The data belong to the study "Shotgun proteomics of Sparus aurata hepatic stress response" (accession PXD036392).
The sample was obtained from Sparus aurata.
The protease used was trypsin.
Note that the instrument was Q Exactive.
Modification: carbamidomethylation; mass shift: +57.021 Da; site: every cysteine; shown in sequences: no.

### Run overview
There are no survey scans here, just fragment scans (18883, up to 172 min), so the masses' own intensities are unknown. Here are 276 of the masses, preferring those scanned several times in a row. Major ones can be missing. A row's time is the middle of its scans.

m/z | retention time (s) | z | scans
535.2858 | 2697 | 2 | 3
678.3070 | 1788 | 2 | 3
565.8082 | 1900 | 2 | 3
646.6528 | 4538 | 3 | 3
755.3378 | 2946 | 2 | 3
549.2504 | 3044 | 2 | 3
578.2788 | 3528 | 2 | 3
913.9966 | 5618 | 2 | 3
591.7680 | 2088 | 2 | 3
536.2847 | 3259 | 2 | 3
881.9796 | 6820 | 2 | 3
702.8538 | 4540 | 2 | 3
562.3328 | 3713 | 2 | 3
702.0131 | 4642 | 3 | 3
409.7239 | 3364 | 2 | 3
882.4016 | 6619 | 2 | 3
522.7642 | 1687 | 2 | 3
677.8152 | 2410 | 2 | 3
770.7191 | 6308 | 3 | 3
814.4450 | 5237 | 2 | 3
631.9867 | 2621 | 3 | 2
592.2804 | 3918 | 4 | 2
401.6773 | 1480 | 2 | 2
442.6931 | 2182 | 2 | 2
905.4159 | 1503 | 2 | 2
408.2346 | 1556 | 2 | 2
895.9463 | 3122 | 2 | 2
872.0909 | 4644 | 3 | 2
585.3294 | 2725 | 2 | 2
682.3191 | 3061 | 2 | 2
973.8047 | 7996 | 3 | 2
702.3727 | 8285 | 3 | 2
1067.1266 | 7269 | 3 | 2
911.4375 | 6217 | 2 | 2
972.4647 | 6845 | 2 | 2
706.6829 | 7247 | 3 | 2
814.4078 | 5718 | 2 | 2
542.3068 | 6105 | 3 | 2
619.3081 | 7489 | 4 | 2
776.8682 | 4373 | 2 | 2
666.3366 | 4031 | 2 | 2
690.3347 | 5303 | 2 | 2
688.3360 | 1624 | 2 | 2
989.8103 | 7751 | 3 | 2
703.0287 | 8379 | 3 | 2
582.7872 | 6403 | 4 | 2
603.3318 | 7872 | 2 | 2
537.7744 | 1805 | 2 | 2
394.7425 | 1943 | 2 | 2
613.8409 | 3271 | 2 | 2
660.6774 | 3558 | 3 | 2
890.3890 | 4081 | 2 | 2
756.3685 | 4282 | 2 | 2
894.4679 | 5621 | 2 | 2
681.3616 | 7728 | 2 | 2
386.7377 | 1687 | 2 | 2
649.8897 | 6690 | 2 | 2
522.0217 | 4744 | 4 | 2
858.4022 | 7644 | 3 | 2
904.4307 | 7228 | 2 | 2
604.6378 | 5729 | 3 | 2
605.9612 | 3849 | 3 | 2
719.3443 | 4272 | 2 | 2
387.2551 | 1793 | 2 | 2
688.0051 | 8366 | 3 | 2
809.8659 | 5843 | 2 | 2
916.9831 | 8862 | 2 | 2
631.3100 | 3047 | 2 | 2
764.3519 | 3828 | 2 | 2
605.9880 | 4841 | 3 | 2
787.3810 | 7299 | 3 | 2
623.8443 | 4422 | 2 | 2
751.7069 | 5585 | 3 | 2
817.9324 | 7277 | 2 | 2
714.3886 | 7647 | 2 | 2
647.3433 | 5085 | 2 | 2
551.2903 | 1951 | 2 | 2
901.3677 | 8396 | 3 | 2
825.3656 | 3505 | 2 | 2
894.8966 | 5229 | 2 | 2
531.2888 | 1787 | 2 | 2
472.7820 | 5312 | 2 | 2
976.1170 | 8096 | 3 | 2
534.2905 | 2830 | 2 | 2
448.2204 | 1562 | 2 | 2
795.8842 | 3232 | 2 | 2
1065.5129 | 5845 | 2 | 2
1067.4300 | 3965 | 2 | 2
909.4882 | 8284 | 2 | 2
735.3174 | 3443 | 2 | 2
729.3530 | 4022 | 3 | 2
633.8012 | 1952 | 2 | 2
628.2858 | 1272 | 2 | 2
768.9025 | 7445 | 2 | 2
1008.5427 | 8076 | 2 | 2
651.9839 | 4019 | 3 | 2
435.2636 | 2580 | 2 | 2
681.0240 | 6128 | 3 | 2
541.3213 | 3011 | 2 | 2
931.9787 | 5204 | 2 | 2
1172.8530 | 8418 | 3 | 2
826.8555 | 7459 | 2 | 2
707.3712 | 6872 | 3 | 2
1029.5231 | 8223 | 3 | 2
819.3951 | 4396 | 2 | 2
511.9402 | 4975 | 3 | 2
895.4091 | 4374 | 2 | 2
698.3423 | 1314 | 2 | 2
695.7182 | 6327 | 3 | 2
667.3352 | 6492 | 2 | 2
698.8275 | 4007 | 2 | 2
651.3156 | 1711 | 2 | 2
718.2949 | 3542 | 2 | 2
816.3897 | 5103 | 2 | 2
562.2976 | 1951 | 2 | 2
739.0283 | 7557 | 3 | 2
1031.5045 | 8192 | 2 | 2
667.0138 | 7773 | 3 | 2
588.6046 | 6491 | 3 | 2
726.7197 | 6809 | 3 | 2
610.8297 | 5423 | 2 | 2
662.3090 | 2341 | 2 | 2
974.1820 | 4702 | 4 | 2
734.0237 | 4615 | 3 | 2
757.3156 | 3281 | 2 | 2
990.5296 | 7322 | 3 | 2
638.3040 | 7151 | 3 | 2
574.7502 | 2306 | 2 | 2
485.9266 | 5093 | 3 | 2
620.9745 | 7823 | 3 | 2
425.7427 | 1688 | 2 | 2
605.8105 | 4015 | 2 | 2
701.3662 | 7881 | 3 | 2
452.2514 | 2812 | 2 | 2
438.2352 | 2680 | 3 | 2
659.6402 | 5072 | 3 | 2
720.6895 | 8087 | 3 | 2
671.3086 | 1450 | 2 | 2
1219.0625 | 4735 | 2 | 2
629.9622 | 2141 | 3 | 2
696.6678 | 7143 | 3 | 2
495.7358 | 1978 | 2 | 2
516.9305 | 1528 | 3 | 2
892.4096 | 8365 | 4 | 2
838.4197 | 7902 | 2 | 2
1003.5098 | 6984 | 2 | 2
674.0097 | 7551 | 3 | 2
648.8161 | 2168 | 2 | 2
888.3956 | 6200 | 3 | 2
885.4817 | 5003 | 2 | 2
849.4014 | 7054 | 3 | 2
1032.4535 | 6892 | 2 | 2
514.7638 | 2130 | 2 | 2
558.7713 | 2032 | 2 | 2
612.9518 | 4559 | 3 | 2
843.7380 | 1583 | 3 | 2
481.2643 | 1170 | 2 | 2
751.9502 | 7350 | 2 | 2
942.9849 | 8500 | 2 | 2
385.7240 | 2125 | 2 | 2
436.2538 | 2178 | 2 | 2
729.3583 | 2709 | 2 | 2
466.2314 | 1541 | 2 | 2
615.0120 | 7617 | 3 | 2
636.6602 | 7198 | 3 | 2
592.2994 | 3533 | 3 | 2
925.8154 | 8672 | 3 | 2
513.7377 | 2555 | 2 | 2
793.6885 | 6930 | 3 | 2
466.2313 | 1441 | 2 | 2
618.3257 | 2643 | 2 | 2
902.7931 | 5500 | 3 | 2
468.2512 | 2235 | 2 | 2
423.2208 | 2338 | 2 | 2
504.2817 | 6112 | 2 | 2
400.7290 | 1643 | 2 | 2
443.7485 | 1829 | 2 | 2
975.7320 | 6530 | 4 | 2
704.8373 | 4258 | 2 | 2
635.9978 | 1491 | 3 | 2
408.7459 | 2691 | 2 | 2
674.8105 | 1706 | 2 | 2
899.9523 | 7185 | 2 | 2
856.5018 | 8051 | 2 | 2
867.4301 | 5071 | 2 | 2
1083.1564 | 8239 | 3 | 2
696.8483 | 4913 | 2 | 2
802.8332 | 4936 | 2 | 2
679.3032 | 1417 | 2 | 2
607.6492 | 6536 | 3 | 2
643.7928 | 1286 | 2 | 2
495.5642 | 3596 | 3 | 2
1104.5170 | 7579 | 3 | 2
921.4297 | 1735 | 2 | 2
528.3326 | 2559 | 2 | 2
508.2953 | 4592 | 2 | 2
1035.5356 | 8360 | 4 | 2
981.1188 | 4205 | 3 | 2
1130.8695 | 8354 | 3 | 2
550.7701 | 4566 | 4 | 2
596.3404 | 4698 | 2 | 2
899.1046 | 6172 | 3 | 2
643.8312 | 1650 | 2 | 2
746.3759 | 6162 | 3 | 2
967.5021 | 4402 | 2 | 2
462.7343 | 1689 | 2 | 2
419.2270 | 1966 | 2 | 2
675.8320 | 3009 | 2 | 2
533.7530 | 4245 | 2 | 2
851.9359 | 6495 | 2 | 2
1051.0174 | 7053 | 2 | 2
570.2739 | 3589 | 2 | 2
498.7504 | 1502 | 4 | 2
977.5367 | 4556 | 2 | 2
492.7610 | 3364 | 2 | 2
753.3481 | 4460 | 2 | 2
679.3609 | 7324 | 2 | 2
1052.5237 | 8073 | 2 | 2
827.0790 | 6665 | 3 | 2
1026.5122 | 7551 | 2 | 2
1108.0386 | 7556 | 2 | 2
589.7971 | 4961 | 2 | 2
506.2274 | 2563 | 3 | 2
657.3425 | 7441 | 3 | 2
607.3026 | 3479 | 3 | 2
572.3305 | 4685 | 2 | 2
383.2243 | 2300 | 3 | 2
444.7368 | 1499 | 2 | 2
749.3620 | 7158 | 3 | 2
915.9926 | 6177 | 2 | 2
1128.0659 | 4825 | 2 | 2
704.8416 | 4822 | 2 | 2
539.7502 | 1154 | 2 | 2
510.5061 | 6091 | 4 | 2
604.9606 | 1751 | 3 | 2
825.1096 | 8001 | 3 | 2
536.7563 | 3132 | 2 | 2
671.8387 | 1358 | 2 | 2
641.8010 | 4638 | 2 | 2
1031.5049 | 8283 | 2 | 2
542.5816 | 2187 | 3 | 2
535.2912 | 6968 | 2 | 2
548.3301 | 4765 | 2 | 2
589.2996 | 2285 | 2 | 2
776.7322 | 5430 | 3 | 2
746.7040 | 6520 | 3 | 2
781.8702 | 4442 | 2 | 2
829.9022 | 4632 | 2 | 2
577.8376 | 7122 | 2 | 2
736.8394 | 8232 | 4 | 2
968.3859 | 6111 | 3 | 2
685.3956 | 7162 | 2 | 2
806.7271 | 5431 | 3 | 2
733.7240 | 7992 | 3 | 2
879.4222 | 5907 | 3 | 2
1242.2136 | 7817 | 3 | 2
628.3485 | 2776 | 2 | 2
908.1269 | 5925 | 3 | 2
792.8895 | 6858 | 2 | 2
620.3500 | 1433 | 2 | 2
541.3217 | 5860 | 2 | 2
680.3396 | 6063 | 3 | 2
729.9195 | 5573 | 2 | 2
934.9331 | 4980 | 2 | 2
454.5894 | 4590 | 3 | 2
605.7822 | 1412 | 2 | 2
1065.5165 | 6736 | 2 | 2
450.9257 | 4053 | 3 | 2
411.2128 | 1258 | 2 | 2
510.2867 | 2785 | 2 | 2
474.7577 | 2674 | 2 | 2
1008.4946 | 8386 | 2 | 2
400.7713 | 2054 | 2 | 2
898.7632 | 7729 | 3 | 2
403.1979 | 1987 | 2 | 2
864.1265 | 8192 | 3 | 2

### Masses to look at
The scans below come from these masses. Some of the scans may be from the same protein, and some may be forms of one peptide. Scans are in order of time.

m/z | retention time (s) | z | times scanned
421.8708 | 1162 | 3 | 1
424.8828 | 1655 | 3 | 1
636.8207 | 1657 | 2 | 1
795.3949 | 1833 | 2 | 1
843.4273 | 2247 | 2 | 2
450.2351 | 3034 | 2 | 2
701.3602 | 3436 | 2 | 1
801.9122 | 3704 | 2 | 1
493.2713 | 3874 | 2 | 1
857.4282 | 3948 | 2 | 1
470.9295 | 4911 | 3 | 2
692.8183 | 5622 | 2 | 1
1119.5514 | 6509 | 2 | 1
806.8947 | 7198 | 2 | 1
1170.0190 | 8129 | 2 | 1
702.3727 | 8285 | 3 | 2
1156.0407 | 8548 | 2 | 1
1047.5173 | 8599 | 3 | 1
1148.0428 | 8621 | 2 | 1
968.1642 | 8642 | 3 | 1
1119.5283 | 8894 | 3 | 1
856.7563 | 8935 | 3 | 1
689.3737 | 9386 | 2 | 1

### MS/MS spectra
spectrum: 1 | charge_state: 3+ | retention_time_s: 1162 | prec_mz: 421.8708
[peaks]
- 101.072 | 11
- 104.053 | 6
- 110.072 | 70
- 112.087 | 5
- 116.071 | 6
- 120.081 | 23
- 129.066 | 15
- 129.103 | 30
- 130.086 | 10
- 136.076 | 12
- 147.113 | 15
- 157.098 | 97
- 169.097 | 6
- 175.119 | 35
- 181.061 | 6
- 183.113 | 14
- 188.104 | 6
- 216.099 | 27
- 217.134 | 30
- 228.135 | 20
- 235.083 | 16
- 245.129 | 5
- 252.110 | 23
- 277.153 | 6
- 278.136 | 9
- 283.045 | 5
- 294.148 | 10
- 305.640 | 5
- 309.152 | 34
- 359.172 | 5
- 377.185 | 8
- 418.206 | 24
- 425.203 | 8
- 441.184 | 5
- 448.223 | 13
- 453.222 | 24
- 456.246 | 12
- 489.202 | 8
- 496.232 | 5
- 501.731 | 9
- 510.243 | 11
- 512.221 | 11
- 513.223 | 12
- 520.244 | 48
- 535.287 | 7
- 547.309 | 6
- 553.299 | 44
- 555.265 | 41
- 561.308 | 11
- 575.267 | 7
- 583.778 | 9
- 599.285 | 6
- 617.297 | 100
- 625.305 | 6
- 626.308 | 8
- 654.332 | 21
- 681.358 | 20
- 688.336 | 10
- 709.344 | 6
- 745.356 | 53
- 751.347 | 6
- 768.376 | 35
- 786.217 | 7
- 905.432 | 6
Ions assigned:
* 110.072 = immonium H
* 112.087 = immonium R-NH3
* 120.081 = immonium F
* 175.119 = y1+
* 217.134 = a2+
* 245.129 = b2+
* 278.136 = y4++
* 305.640 = b5++
* 359.172 = b3+
* 418.206 = y3+
* 453.222 = y7++
* 496.232 = b4+
* 501.731 = y8-NH3++
* 510.243 = y8++
* 513.223 = int(FNHN)
* 555.265 = y4+
* 575.267 = y9-NH3++
* 583.778 = y9++
* 654.332 = y5+
* 709.344 = b6+
* 751.347 = y6-NH3+
* 768.376 = y6+
* 905.432 = y7+
Likeliest peptide: PFNHNVHNER
Reliability: confident, 99%
Competing matches: none found

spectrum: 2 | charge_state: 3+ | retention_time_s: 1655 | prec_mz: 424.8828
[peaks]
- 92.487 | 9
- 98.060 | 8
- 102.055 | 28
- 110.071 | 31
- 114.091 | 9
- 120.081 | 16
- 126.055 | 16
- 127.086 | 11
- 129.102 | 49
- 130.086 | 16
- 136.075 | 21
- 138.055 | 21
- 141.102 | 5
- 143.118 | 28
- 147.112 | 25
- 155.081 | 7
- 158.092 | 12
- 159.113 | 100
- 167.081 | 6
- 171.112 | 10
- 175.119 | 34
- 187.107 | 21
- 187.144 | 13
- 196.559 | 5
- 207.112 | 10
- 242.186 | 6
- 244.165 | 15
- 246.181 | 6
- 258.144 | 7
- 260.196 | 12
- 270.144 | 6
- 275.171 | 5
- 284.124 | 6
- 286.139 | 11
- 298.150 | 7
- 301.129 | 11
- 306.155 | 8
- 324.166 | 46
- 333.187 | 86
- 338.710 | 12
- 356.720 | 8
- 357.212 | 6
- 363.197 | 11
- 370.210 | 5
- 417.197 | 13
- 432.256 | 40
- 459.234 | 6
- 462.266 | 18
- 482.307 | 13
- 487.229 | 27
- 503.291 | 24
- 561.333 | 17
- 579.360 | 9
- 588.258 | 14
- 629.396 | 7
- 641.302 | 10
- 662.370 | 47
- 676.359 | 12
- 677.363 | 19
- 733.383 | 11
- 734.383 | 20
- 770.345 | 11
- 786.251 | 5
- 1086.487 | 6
Ions assigned:
* 102.055 = immonium E
* 110.071 = immonium H
* 127.086 = int(PG-CO)
* 136.075 = immonium Y
* 143.118 = int(AV-CO)
* 155.081 = int(PG)
* 158.092 = y1-NH3+
* 159.113 = a2+
* 171.112 = int(AV)
* 175.119 = y1+
* 187.107 = b2+
* 258.144 = int(VGT)
* 284.124 = int(PGE)
* 301.129 = int(HY)
* 306.155 = b3-H2O+
* 324.166 = b3+
* 333.187 = y3+
* 432.256 = y4+
* 459.234 = a4+
* 487.229 = b4+
* 503.291 = y5+
* 641.302 = b6+
* 770.345 = b7+
Likeliest peptide: SVHYPGEAVGTR
Reliability: confident, 99%
Competing matches: none found

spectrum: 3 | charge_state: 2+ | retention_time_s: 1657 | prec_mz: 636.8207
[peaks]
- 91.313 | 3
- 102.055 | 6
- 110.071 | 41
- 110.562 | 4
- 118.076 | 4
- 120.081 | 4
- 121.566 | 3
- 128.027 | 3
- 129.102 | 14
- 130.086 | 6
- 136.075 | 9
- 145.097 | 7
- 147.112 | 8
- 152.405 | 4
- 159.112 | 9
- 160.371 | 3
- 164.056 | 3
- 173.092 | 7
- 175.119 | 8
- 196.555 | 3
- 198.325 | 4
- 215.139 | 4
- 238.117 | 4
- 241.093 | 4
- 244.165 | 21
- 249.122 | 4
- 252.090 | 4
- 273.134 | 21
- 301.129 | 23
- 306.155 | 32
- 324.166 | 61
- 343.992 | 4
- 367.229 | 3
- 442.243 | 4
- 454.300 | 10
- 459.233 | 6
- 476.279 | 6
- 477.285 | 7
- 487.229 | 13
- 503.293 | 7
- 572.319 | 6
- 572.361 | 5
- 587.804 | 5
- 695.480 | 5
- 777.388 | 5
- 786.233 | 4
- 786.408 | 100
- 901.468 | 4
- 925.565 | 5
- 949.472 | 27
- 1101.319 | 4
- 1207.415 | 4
The same neutral mass as scan 2, at another charge and at about the same time. Shared peaks include scan 2's b3+, b4+, y1+ and y5+.
Ions assigned:
* 102.055 = immonium E
* 110.071 = immonium H
* 136.075 = immonium Y
* 159.112 = a2+
* 175.119 = y1+
* 273.134 = int(HY-CO)
* 301.129 = int(HY)
* 306.155 = b3-H2O+
* 324.166 = b3+
* 459.233 = a4+
* 487.229 = b4+
* 503.293 = y5+
* 786.408 = y8+
* 949.472 = y9+
Likeliest peptide: SVHYPGEAVGTR
Reliability: fairly confident, 90%
Competing matches: none found

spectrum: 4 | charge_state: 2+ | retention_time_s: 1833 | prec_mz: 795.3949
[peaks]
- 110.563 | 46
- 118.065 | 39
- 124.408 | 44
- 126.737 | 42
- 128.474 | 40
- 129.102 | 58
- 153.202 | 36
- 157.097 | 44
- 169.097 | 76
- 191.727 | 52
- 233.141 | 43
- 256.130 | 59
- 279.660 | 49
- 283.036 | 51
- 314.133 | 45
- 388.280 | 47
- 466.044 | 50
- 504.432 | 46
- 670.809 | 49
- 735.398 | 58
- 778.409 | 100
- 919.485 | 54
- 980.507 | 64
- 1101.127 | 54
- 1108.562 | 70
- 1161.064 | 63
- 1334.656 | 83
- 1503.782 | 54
Ions assigned:
* 129.102 = y1-H2O+
* 169.097 = b2+
* 256.130 = b3+
* 314.133 = int(SPE)
* 778.409 = y7+
* 980.507 = y9+
* 1108.562 = y10+
* 1334.656 = y12+
Likeliest peptide: PASPEQTTPVSQGYK
Reliability: fairly confident, 90%
Competing matches: none found

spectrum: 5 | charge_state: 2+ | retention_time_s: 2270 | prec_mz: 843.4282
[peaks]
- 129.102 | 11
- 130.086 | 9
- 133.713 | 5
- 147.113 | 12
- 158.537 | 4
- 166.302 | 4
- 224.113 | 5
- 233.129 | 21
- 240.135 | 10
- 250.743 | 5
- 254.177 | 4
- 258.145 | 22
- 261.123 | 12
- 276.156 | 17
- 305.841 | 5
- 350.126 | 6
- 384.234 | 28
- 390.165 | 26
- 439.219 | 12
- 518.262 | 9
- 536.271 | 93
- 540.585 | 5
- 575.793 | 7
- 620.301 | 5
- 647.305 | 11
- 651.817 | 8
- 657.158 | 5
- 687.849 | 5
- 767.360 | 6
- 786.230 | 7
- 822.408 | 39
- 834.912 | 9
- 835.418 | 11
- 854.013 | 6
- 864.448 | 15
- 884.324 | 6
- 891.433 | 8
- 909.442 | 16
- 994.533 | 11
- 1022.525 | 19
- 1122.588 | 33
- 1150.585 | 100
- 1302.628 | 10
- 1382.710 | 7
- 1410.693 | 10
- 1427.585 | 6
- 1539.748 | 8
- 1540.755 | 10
Ions assigned:
* 129.102 = y1-H2O+
* 130.086 = y1-NH3+
* 147.113 = y1+
* 233.129 = int(PY-CO)
* 258.145 = y2-H2O+
* 261.123 = int(PY)
* 276.156 = y2+
* 384.234 = b3+
* 390.165 = int(PYE)
* 439.219 = y3+
* 518.262 = y4-H2O+
* 536.271 = y4+
* 575.793 = b10++
* 647.305 = y5-NH3+
* 651.817 = y11++
* 822.408 = b7+
* 834.912 = parent-NH3++
* 835.418 = parent-NH3++ M+1
* 864.448 = y7+
* 891.433 = b8-H2O+
* 909.442 = b8+
* 994.533 = a9+
* 1022.525 = b9+
* 1122.588 = a10+
* 1150.585 = b10+
* 1302.628 = y11+
* 1382.710 = a12+
* 1410.693 = b12+
* 1539.748 = b13+
* 1540.755 = b13+ M+1
Likeliest peptide: INRPPEDSIQPYEK
Reliability: confident, 99%
Competing matches: none found

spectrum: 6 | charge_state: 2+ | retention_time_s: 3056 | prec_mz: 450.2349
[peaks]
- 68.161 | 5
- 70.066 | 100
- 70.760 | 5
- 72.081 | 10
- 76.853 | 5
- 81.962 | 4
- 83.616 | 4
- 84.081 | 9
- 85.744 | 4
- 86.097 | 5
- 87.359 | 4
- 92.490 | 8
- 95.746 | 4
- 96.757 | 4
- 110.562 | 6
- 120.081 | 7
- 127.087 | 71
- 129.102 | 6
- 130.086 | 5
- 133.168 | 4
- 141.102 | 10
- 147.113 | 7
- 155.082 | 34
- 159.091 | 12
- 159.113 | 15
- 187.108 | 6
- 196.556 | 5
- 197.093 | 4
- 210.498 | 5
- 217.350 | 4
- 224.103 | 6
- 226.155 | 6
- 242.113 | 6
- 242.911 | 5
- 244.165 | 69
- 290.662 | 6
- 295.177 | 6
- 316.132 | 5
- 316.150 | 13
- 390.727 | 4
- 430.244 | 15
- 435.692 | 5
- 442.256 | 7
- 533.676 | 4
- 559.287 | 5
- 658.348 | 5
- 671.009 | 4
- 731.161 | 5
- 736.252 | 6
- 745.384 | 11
Ions assigned:
* 70.066 = immonium P
* 72.081 = immonium V
* 84.081 = immonium K-NH3
* 127.087 = a2+
* 129.102 = y1-H2O+
* 130.086 = y1-NH3+
* 147.113 = y1+
* 155.082 = b2+
* 159.091 = immonium W
* 159.113 = int(SV-CO)
* 187.108 = int(SV)
* 224.103 = b3-H2O+
* 226.155 = y2-H2O+
* 242.113 = b3+
* 244.165 = y2+
* 316.150 = int(SVE)
* 430.244 = y3+
* 559.287 = y4+
* 745.384 = y6+
Likeliest peptide: GPSVEWPK
Reliability: confident, 99%
Competing matches: none found

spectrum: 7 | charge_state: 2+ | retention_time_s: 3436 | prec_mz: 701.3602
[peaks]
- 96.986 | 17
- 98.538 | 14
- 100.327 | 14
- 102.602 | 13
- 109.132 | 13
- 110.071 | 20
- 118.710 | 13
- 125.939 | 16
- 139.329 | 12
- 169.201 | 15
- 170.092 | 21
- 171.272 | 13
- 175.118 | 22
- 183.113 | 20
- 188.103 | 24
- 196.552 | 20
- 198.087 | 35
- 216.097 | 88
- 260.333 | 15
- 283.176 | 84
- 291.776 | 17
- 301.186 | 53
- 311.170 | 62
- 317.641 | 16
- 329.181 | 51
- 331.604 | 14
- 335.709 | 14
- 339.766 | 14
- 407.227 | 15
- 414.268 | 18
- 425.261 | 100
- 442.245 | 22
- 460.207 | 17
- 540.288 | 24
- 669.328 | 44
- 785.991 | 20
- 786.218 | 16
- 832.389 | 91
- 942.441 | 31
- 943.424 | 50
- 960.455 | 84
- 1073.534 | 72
Ions assigned:
* 110.071 = immonium H
* 175.118 = y1+
* 188.103 = a3+
* 198.087 = b3-H2O+
* 216.097 = b3+
* 301.186 = a4+
* 311.170 = b4-H2O+
* 329.181 = b4+
* 425.261 = y3+
* 540.288 = y4+
* 669.328 = y5+
* 832.389 = y6+
* 942.441 = y7-H2O+
* 943.424 = y7-NH3+
* 960.455 = y7+
* 1073.534 = y8+
Likeliest peptide: GGTLIQYEDHLR
Reliability: confident, 99%
Competing matches: none found

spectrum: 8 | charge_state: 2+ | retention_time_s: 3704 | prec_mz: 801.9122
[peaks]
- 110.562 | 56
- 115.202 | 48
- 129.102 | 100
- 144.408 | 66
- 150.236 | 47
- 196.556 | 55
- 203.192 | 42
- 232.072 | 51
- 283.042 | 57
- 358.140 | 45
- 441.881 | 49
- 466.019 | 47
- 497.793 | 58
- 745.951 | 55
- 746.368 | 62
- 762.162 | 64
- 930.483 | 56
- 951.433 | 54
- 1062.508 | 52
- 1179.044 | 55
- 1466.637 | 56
Ions assigned:
* 129.102 = y1-H2O+
* 358.140 = b3-NH3+
* 746.368 = y7+
* 930.483 = y9+
Likeliest peptide: KMDAINALGEGDLQK
Reliability: tentative, 60%
Competing matches: none found

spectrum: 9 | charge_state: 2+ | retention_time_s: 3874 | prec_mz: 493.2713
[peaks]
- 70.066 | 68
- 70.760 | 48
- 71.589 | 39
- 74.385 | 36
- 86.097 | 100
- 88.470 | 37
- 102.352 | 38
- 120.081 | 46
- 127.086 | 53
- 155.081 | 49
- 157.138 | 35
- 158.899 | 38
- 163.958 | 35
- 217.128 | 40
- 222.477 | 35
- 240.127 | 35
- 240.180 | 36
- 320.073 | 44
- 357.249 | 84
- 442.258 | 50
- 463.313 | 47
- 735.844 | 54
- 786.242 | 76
Ions assigned:
* 70.066 = immonium P
* 86.097 = immonium L/I
* 120.081 = immonium F
* 127.086 = a2+
* 155.081 = b2+
* 357.249 = y3+
Likeliest peptide: GPTFPEPLK
Reliability: fairly confident, 90%
Competing matches: none found

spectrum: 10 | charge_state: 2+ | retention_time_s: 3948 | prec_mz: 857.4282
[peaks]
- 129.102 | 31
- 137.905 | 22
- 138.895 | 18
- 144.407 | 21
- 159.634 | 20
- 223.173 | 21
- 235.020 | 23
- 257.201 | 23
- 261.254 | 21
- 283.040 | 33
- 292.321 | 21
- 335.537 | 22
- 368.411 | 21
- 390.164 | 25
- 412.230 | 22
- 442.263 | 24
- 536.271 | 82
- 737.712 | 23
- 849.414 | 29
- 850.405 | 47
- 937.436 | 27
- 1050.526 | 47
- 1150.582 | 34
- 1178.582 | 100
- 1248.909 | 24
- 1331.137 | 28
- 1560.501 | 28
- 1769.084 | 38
Ions assigned:
* 129.102 = y1-H2O+
* 390.164 = int(PYE)
* 412.230 = b3+
* 536.271 = y4+
* 850.405 = b7+
* 937.436 = b8+
* 1050.526 = b9+
* 1150.582 = a10+
* 1178.582 = b10+
Likeliest peptide: (fo)-INRPPEDSIQPYEK
Reliability: doubtful, 30%
Competing matches: none found

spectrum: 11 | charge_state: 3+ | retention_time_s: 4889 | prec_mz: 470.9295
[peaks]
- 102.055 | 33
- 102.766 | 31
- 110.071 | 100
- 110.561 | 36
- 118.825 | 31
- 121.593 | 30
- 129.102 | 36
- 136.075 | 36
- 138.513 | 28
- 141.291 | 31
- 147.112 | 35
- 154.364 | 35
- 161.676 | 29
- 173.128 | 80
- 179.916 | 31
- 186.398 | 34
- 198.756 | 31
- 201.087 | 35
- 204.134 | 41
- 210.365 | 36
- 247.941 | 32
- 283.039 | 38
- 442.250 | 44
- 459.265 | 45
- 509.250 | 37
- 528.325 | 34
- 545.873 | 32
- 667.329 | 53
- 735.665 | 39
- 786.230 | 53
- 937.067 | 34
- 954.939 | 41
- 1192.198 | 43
Ions assigned: no ion series assigned
Likeliest peptide: unidentified

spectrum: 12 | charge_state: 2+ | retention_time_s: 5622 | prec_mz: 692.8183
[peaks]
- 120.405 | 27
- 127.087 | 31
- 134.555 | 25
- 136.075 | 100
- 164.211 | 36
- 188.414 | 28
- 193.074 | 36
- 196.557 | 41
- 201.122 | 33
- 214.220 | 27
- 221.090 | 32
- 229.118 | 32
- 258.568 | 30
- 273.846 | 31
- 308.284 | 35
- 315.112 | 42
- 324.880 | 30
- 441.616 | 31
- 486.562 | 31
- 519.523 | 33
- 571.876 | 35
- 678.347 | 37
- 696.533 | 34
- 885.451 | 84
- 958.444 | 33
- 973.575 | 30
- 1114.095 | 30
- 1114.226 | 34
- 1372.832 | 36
Ions assigned:
* 136.075 = immonium Y
* 201.122 = a2+
* 229.118 = b2+
* 678.347 = y6+
Likeliest peptide: LDYDEAASEMLK
Reliability: tentative, 60%
Competing matches: none found

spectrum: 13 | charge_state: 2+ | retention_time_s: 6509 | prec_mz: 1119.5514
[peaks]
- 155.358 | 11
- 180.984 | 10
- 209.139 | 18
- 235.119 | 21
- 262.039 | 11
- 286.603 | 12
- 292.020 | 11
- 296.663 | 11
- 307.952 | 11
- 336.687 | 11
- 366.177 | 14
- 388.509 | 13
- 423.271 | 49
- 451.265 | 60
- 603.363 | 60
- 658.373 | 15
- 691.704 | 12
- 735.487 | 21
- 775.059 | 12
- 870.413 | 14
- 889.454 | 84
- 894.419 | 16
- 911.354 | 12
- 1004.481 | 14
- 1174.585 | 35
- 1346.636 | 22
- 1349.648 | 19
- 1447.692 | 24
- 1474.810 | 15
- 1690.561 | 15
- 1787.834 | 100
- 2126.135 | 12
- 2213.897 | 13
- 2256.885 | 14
Ions assigned:
* 235.119 = int(HP)
* 423.271 = a4+
* 451.265 = b4+
* 603.363 = y5+
* 889.454 = y8+
* 894.419 = y17++
* 1004.481 = y9+
* 1174.585 = y11+
* 1346.636 = y13+
* 1349.648 = b13+
* 1447.692 = y14+
* 1787.834 = y17+
Likeliest peptide: ITVHPGWTGDLGN(deam)GNDIAIMR
Reliability: fairly confident, 90%
Competing matches: none found

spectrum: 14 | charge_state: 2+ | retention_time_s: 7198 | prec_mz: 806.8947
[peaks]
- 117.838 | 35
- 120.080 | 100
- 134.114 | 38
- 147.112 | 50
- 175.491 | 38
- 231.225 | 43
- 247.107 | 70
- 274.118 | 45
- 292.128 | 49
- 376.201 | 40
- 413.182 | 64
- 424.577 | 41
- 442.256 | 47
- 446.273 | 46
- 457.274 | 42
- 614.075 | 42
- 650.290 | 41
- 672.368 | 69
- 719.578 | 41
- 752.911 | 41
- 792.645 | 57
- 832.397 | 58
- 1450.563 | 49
Ions assigned:
* 120.080 = immonium F
* 147.112 = y1+
* 274.118 = b2-H2O+
* 292.128 = b2+
* 413.182 = int(PEW)
* 446.273 = y3+
* 650.290 = b5-H2O+
* 672.368 = y5+
* 832.397 = y6+
Likeliest peptide: QYFTQICPEWLK
Reliability: fairly confident, 90%
Competing matches: none found

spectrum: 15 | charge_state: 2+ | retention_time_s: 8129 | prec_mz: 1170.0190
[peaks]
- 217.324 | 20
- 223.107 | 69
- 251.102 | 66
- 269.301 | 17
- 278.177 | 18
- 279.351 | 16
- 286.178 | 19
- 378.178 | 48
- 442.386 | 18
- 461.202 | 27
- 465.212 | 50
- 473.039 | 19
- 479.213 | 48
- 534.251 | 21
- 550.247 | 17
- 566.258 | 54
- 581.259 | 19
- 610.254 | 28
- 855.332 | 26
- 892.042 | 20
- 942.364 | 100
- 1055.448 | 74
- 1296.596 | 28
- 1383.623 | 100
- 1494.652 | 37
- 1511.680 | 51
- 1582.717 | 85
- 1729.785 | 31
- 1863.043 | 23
Ions assigned:
* 223.107 = a2+
* 251.102 = b2+
* 378.178 = y3+
* 461.202 = b4-H2O+
* 465.212 = y4+
* 479.213 = b4+
* 566.258 = y5+
* 610.254 = b5+
* 855.332 = y7+
* 942.364 = y8+
* 1055.448 = y9+
* 1296.596 = y11+
* 1383.623 = y12+
* 1494.652 = y13-NH3+
* 1511.680 = y13+
* 1582.717 = y14+
* 1729.785 = y15+
Likeliest peptide: SYLDMFAQSQLLSCETSCAK
Reliability: confident, 99%
Competing matches: none found

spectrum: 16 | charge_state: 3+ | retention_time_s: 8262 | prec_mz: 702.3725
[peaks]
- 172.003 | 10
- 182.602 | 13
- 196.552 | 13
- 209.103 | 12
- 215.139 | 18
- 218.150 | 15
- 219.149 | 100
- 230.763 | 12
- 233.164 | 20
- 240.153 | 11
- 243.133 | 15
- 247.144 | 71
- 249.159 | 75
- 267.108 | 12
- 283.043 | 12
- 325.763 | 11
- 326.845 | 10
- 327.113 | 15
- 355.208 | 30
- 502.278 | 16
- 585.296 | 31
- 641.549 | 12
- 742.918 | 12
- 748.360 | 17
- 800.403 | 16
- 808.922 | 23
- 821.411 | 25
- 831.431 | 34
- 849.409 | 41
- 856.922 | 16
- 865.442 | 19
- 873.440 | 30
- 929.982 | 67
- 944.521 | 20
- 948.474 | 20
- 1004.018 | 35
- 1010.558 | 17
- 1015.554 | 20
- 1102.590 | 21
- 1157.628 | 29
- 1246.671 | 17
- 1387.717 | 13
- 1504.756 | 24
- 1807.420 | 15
Ions assigned:
* 209.103 = int(HA)
* 215.139 = int(LE-CO)
* 218.150 = y2+
* 219.149 = a2+
* 243.133 = int(LE)
* 247.144 = b2+
* 267.108 = int(EH)
* 355.208 = y3+
* 585.296 = y5+
* 748.360 = y6+
* 800.403 = y14-NH3++
* 808.922 = y14++
* 849.409 = y7+
* 873.440 = y15++
* 929.982 = y16++
* 948.474 = y8+
* 1157.628 = b10+
Likeliest peptide: VFLENVIRDAVTYTEHAK
Reliability: confident, 99%
Competing matches: none found

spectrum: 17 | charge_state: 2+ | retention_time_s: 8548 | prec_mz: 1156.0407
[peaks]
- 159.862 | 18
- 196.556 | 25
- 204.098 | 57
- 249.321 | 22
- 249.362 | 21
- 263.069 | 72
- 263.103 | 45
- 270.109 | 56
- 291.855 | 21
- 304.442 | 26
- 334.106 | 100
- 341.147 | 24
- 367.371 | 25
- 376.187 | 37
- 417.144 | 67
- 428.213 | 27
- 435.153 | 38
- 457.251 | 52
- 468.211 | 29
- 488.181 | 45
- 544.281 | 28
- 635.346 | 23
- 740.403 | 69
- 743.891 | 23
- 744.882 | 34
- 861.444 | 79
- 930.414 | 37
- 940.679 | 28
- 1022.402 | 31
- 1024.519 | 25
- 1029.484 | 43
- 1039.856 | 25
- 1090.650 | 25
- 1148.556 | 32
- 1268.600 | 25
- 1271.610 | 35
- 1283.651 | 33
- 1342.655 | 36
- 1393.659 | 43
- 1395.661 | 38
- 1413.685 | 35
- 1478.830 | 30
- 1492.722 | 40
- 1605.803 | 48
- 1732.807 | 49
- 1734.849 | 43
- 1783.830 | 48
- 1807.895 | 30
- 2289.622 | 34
Ions assigned:
* 204.098 = y2+
* 263.069 = b2+
* 270.109 = b3-CH4SO+
* 334.106 = b3+
* 376.187 = int(LDF)
* 417.144 = b4-H2O+
* 435.153 = b4+
* 488.181 = b5-H2O+
* 1393.659 = y12+
* 1492.722 = y13+
* 1605.803 = y14+
* 1732.807 = b16+
* 1734.849 = y15+
* 1783.830 = b17-CH4SO+
Likeliest peptide: M(ox)DATAAELVEERDTALDFLGQ
Reliability: fairly confident, 90%
Competing matches: none found

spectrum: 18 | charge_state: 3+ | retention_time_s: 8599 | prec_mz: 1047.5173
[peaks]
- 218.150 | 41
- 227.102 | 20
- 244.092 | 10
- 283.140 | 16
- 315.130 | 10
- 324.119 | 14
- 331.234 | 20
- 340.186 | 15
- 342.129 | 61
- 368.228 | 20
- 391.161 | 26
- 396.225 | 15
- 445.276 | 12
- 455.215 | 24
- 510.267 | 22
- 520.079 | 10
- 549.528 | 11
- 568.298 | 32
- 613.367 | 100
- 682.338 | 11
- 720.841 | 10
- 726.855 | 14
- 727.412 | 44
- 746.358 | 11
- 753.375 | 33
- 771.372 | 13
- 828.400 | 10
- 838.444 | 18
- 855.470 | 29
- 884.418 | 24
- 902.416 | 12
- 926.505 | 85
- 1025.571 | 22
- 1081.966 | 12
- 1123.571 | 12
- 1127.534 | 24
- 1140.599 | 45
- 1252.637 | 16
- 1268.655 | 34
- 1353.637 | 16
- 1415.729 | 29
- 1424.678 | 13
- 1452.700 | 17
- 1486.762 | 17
Ions assigned:
* 218.150 = y2+
* 227.102 = int(PE)
* 244.092 = int(QD)
* 283.140 = int(NPA)
* 324.119 = b3-H2O+
* 331.234 = y3+
* 340.186 = int(PEL)
* 342.129 = b3+
* 391.161 = int(FQD)
* 396.225 = int(PANI)
* 445.276 = y4+
* 455.215 = b4+
* 568.298 = b5+
* 613.367 = y6+
* 682.338 = b6+
* 726.855 = b13++
* 727.412 = y7+
* 753.375 = b7+
* 838.444 = y8-NH3+
* 855.470 = y8+
* 884.418 = b8+
* 926.505 = y9+
* 1025.571 = y10+
* 1123.571 = y11-NH3+
* 1127.534 = b10+
* 1140.599 = y11+
* 1268.655 = y12+
* 1353.637 = b12+
* 1415.729 = y13+
* 1452.700 = b13+
* 1486.762 = y14+
Likeliest peptide: DPELLNAMKDPEVMAAFQDVAQNPANIAK
Reliability: confident, 99%
Competing matches: none found

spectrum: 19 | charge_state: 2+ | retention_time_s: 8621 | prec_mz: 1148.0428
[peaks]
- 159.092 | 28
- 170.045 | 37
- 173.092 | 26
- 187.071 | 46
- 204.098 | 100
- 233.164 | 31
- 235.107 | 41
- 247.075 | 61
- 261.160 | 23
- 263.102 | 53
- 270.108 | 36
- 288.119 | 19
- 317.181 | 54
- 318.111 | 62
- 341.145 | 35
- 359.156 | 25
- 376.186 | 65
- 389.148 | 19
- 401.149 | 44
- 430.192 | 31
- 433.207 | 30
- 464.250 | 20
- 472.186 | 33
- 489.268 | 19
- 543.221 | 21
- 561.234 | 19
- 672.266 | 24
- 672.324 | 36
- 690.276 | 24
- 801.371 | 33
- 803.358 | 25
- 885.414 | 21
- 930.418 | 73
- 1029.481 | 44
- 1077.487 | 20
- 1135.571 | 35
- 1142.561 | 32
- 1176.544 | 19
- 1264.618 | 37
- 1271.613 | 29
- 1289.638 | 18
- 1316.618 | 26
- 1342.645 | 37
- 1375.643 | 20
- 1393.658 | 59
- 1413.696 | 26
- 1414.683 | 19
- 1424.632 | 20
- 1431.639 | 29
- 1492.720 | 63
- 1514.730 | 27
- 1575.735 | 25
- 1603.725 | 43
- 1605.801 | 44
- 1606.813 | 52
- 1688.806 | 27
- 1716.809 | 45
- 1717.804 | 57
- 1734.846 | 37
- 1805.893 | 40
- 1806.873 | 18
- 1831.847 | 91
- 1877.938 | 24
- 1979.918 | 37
Relative to scan 17, this peptide measures about 16.00 Da lighter. The peaks in common include scan 17's y2+, y12+, y13+, y14+ and y15+. Moved by the same mass: scan 17's b2+ to 247.075, b3+ to 318.111, b16+ to 1716.809.
Ions assigned:
* 173.092 = int(AT)
* 187.071 = y2-NH3+
* 204.098 = y2+
* 233.164 = int(FL-CO)
* 235.107 = int(DF-CO)
* 247.075 = b2+
* 261.160 = int(FL)
* 263.102 = int(DF)
* 270.108 = int(DAT-H2O)
* 288.119 = int(DAT)
* 317.181 = y3+
* 318.111 = b3+
* 359.156 = int(DATA)
* 376.186 = int(LDF)
* 401.149 = b4-H2O+
* 433.207 = int(DFLG)
* 464.250 = y4+
* 472.186 = b5-H2O+
* 489.268 = int(LDFL)
* 543.221 = b6-H2O+
* 561.234 = b6+
* 672.266 = b7-H2O+
* 690.276 = b7+
* 803.358 = b8+
* 1135.571 = y10+
* 1264.618 = y11+
* 1316.618 = b12+
* 1375.643 = y12-H2O+
* 1393.658 = y12+
* 1431.639 = b13+
* 1492.720 = y13+
* 1575.735 = a15+
* 1603.725 = b15+
* 1605.801 = y14+
* 1606.813 = y14+ M+1
* 1688.806 = a16+
* 1716.809 = b16+
* 1717.804 = b16+ M+1
* 1734.846 = y15+
* 1805.893 = y16+
* 1831.847 = b17+
Likeliest peptide: MDATAAELVEERDTALDFLGQ
Reliability: confident, 99%
Competing matches: none found

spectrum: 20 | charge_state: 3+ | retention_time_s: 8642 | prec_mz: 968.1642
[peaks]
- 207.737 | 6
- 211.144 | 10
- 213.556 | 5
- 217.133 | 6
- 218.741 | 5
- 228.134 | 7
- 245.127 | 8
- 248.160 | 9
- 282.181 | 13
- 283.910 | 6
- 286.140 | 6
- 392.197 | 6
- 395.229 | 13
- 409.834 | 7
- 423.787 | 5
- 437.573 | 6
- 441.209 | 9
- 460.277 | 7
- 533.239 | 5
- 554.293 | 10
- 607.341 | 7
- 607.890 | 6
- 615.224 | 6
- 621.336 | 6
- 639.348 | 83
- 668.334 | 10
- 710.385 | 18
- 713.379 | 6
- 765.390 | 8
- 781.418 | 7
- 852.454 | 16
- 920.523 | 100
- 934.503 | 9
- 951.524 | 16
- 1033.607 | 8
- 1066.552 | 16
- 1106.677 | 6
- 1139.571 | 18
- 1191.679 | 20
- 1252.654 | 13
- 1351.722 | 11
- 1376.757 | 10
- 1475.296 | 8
Ions assigned:
* 211.144 = int(IP)
* 217.133 = int(PF-CO)
* 228.134 = int(LN)
* 245.127 = int(PF)
* 248.160 = y2+
* 282.181 = int(PLA)
* 286.140 = int(AVD)
* 392.197 = int(PFF)
* 395.229 = y3+
* 441.209 = b4+
* 554.293 = b5+
* 621.336 = y5-H2O+
* 639.348 = y5+
* 668.334 = b6+
* 710.385 = y6+
* 781.418 = b7+
* 852.454 = b8+
* 920.523 = y8+
* 934.503 = b9-NH3+
* 951.524 = b9+
* 1033.607 = y9+
* 1066.552 = b10+
* 1191.679 = y11+
* 1376.757 = y13+
Likeliest peptide: TPNQLNLAVDVGCGSGQGTIPLAPFFTK
Reliability: confident, 99%
Competing matches: none found

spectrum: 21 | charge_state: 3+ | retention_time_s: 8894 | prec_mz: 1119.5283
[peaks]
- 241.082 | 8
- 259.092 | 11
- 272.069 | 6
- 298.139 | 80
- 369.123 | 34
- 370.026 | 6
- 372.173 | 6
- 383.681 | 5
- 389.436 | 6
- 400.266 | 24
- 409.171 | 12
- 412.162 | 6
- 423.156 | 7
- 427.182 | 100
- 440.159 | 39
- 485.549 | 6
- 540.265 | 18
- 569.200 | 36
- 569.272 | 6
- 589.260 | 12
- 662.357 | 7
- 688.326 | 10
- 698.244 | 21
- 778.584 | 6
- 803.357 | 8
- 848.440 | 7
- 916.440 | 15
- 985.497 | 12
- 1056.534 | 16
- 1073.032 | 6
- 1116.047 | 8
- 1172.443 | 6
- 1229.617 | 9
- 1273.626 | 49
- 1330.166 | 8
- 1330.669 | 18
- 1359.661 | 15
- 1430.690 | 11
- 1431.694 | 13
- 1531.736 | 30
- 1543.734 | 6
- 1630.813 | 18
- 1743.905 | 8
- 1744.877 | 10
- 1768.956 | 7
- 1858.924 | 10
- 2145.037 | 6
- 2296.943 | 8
Ions assigned:
* 241.082 = int(EE-H2O)
* 259.092 = int(EE)
* 272.069 = b2+
* 298.139 = int(PAE)
* 369.123 = b3+
* 372.173 = int(EEL)
* 400.266 = y3+
* 412.162 = a4+
* 427.182 = int(PAEE)
* 440.159 = b4+
* 540.265 = int(PAEEL)
* 569.200 = b5+
* 589.260 = int(PFASGE)
* 662.357 = y5+
* 698.244 = b6+
* 848.440 = y6+
* 985.497 = y7+
* 1056.534 = y8+
* 1116.047 = y20++
* 1273.626 = y23++
* 1330.166 = y24++
* 1330.669 = y24++ M+1
* 1359.661 = y11+
* 1430.690 = y12+
* 1431.694 = y12+ M+1
* 1531.736 = y13+
* 1630.813 = y14+
* 1743.905 = y15+
* 1858.924 = y16+
Likeliest peptide: (pyro)-QCPAEELPFASGEVDLVTAMTAAHWFDRPK
Reliability: confident, 99%
Competing matches: none found

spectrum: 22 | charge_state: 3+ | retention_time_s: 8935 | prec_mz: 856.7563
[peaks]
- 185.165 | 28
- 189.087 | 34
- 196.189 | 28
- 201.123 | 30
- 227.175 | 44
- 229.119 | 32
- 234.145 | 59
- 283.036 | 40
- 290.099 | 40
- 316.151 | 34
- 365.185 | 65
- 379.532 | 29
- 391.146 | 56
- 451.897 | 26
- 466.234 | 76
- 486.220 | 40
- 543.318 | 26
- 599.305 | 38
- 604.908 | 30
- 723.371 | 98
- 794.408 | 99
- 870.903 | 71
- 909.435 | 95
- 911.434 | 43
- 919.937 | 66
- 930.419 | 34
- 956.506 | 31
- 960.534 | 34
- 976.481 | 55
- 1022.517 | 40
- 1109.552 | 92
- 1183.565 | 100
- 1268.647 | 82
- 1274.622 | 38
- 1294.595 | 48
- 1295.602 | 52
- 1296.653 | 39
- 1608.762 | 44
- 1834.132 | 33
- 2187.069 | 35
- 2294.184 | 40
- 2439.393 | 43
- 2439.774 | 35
Ions assigned: no ion series assigned
Likeliest peptide: unassigned

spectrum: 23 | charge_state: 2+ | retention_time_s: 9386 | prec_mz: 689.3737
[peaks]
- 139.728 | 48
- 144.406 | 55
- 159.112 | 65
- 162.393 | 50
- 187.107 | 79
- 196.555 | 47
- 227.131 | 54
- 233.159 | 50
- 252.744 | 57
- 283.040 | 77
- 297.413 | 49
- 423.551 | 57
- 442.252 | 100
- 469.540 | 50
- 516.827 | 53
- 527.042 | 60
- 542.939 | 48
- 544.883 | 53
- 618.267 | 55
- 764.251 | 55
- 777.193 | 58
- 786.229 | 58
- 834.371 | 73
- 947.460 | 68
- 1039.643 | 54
Ions assigned:
* 159.112 = a2+
* 187.107 = b2+
* 834.371 = b7+
* 947.460 = b8+
Likeliest peptide: VSAFQDWILSVL
Reliability: fairly confident, 90%
Competing matches: none found

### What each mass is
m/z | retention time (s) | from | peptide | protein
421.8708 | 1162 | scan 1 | PFNHNVHNER | Elastase-1-like (A0A671XNM8)
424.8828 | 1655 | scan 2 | SVHYPGEAVGTR | GFPT1
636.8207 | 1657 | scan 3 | SVHYPGEAVGTR | GFPT1
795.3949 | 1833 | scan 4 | PASPEQTTPVSQGYK | ppp1r9ala
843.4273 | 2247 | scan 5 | INRPPEDSIQPYEK | a variant or close relative of UGP2
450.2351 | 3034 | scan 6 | GPSVEWPK | UGP2
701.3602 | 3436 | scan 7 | GGTLIQYEDHLR | UGP2
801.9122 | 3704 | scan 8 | KMDAINALGEGDLQK (uncertain) | st13, if the peptide is right
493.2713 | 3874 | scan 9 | GPTFPEPLK | UROD
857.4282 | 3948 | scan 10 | (fo)-INRPPEDSIQPYEK (only a guess) | a variant or close relative of UGP2, if the peptide is right
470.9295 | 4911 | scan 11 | unknown | -
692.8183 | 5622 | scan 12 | LDYDEAASEMLK (uncertain) | st13, if the peptide is right
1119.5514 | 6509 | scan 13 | ITVHPGWTGDLGN(deam)GNDIAIMR | Elastase-1-like (A0A671XNM8)
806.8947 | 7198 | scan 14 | QYFTQICPEWLK | Ig-like domain-containing protein (A0A671XE95)
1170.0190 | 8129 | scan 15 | SYLDMFAQSQLLSCETSCAK | SPR
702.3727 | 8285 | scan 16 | VFLENVIRDAVTYTEHAK | Histone H4 (A0A671WLS7)
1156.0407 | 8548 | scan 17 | M(ox)DATAAELVEERDTALDFLGQ | MDH1
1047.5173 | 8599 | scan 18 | DPELLNAMKDPEVMAAFQDVAQNPANIAK | st13
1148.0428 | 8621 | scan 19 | MDATAAELVEERDTALDFLGQ | MDH1
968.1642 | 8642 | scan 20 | TPNQLNLAVDVGCGSGQGTIPLAPFFTK | Si:ch211-93g23.2 (A0A671Y8Z8)
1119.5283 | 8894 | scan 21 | (pyro)-QCPAEELPFASGEVDLVTAMTAAHWFDRPK | Si:ch211-93g23.2 (A0A671Y8Z8)
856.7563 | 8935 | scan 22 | unknown | -
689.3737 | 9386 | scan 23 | VSAFQDWILSVL | Elastase-1-like (A0A671XNM8)

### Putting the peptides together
- Scans 1, 13 and 23: 3 peptides of Elastase-1-like (LOC115570425, A0A671XNM8). These scans cover residues 30-39, 120-140 and 268-279 of its 279 residues.
- Scans 5, 6 and 7: 3 peptides of UTP--glucose-1-phosphate uridylyltransferase (UGP2, A0A671WT44) or of its close relatives. Scan 10 may belong here too.
- Scans 20 and 21: 2 peptides of Si:ch211-93g23.2 (LOC115576828, A0A671Y8Z8). These scans cover residues 37-64 and 91-120 of its 270 residues.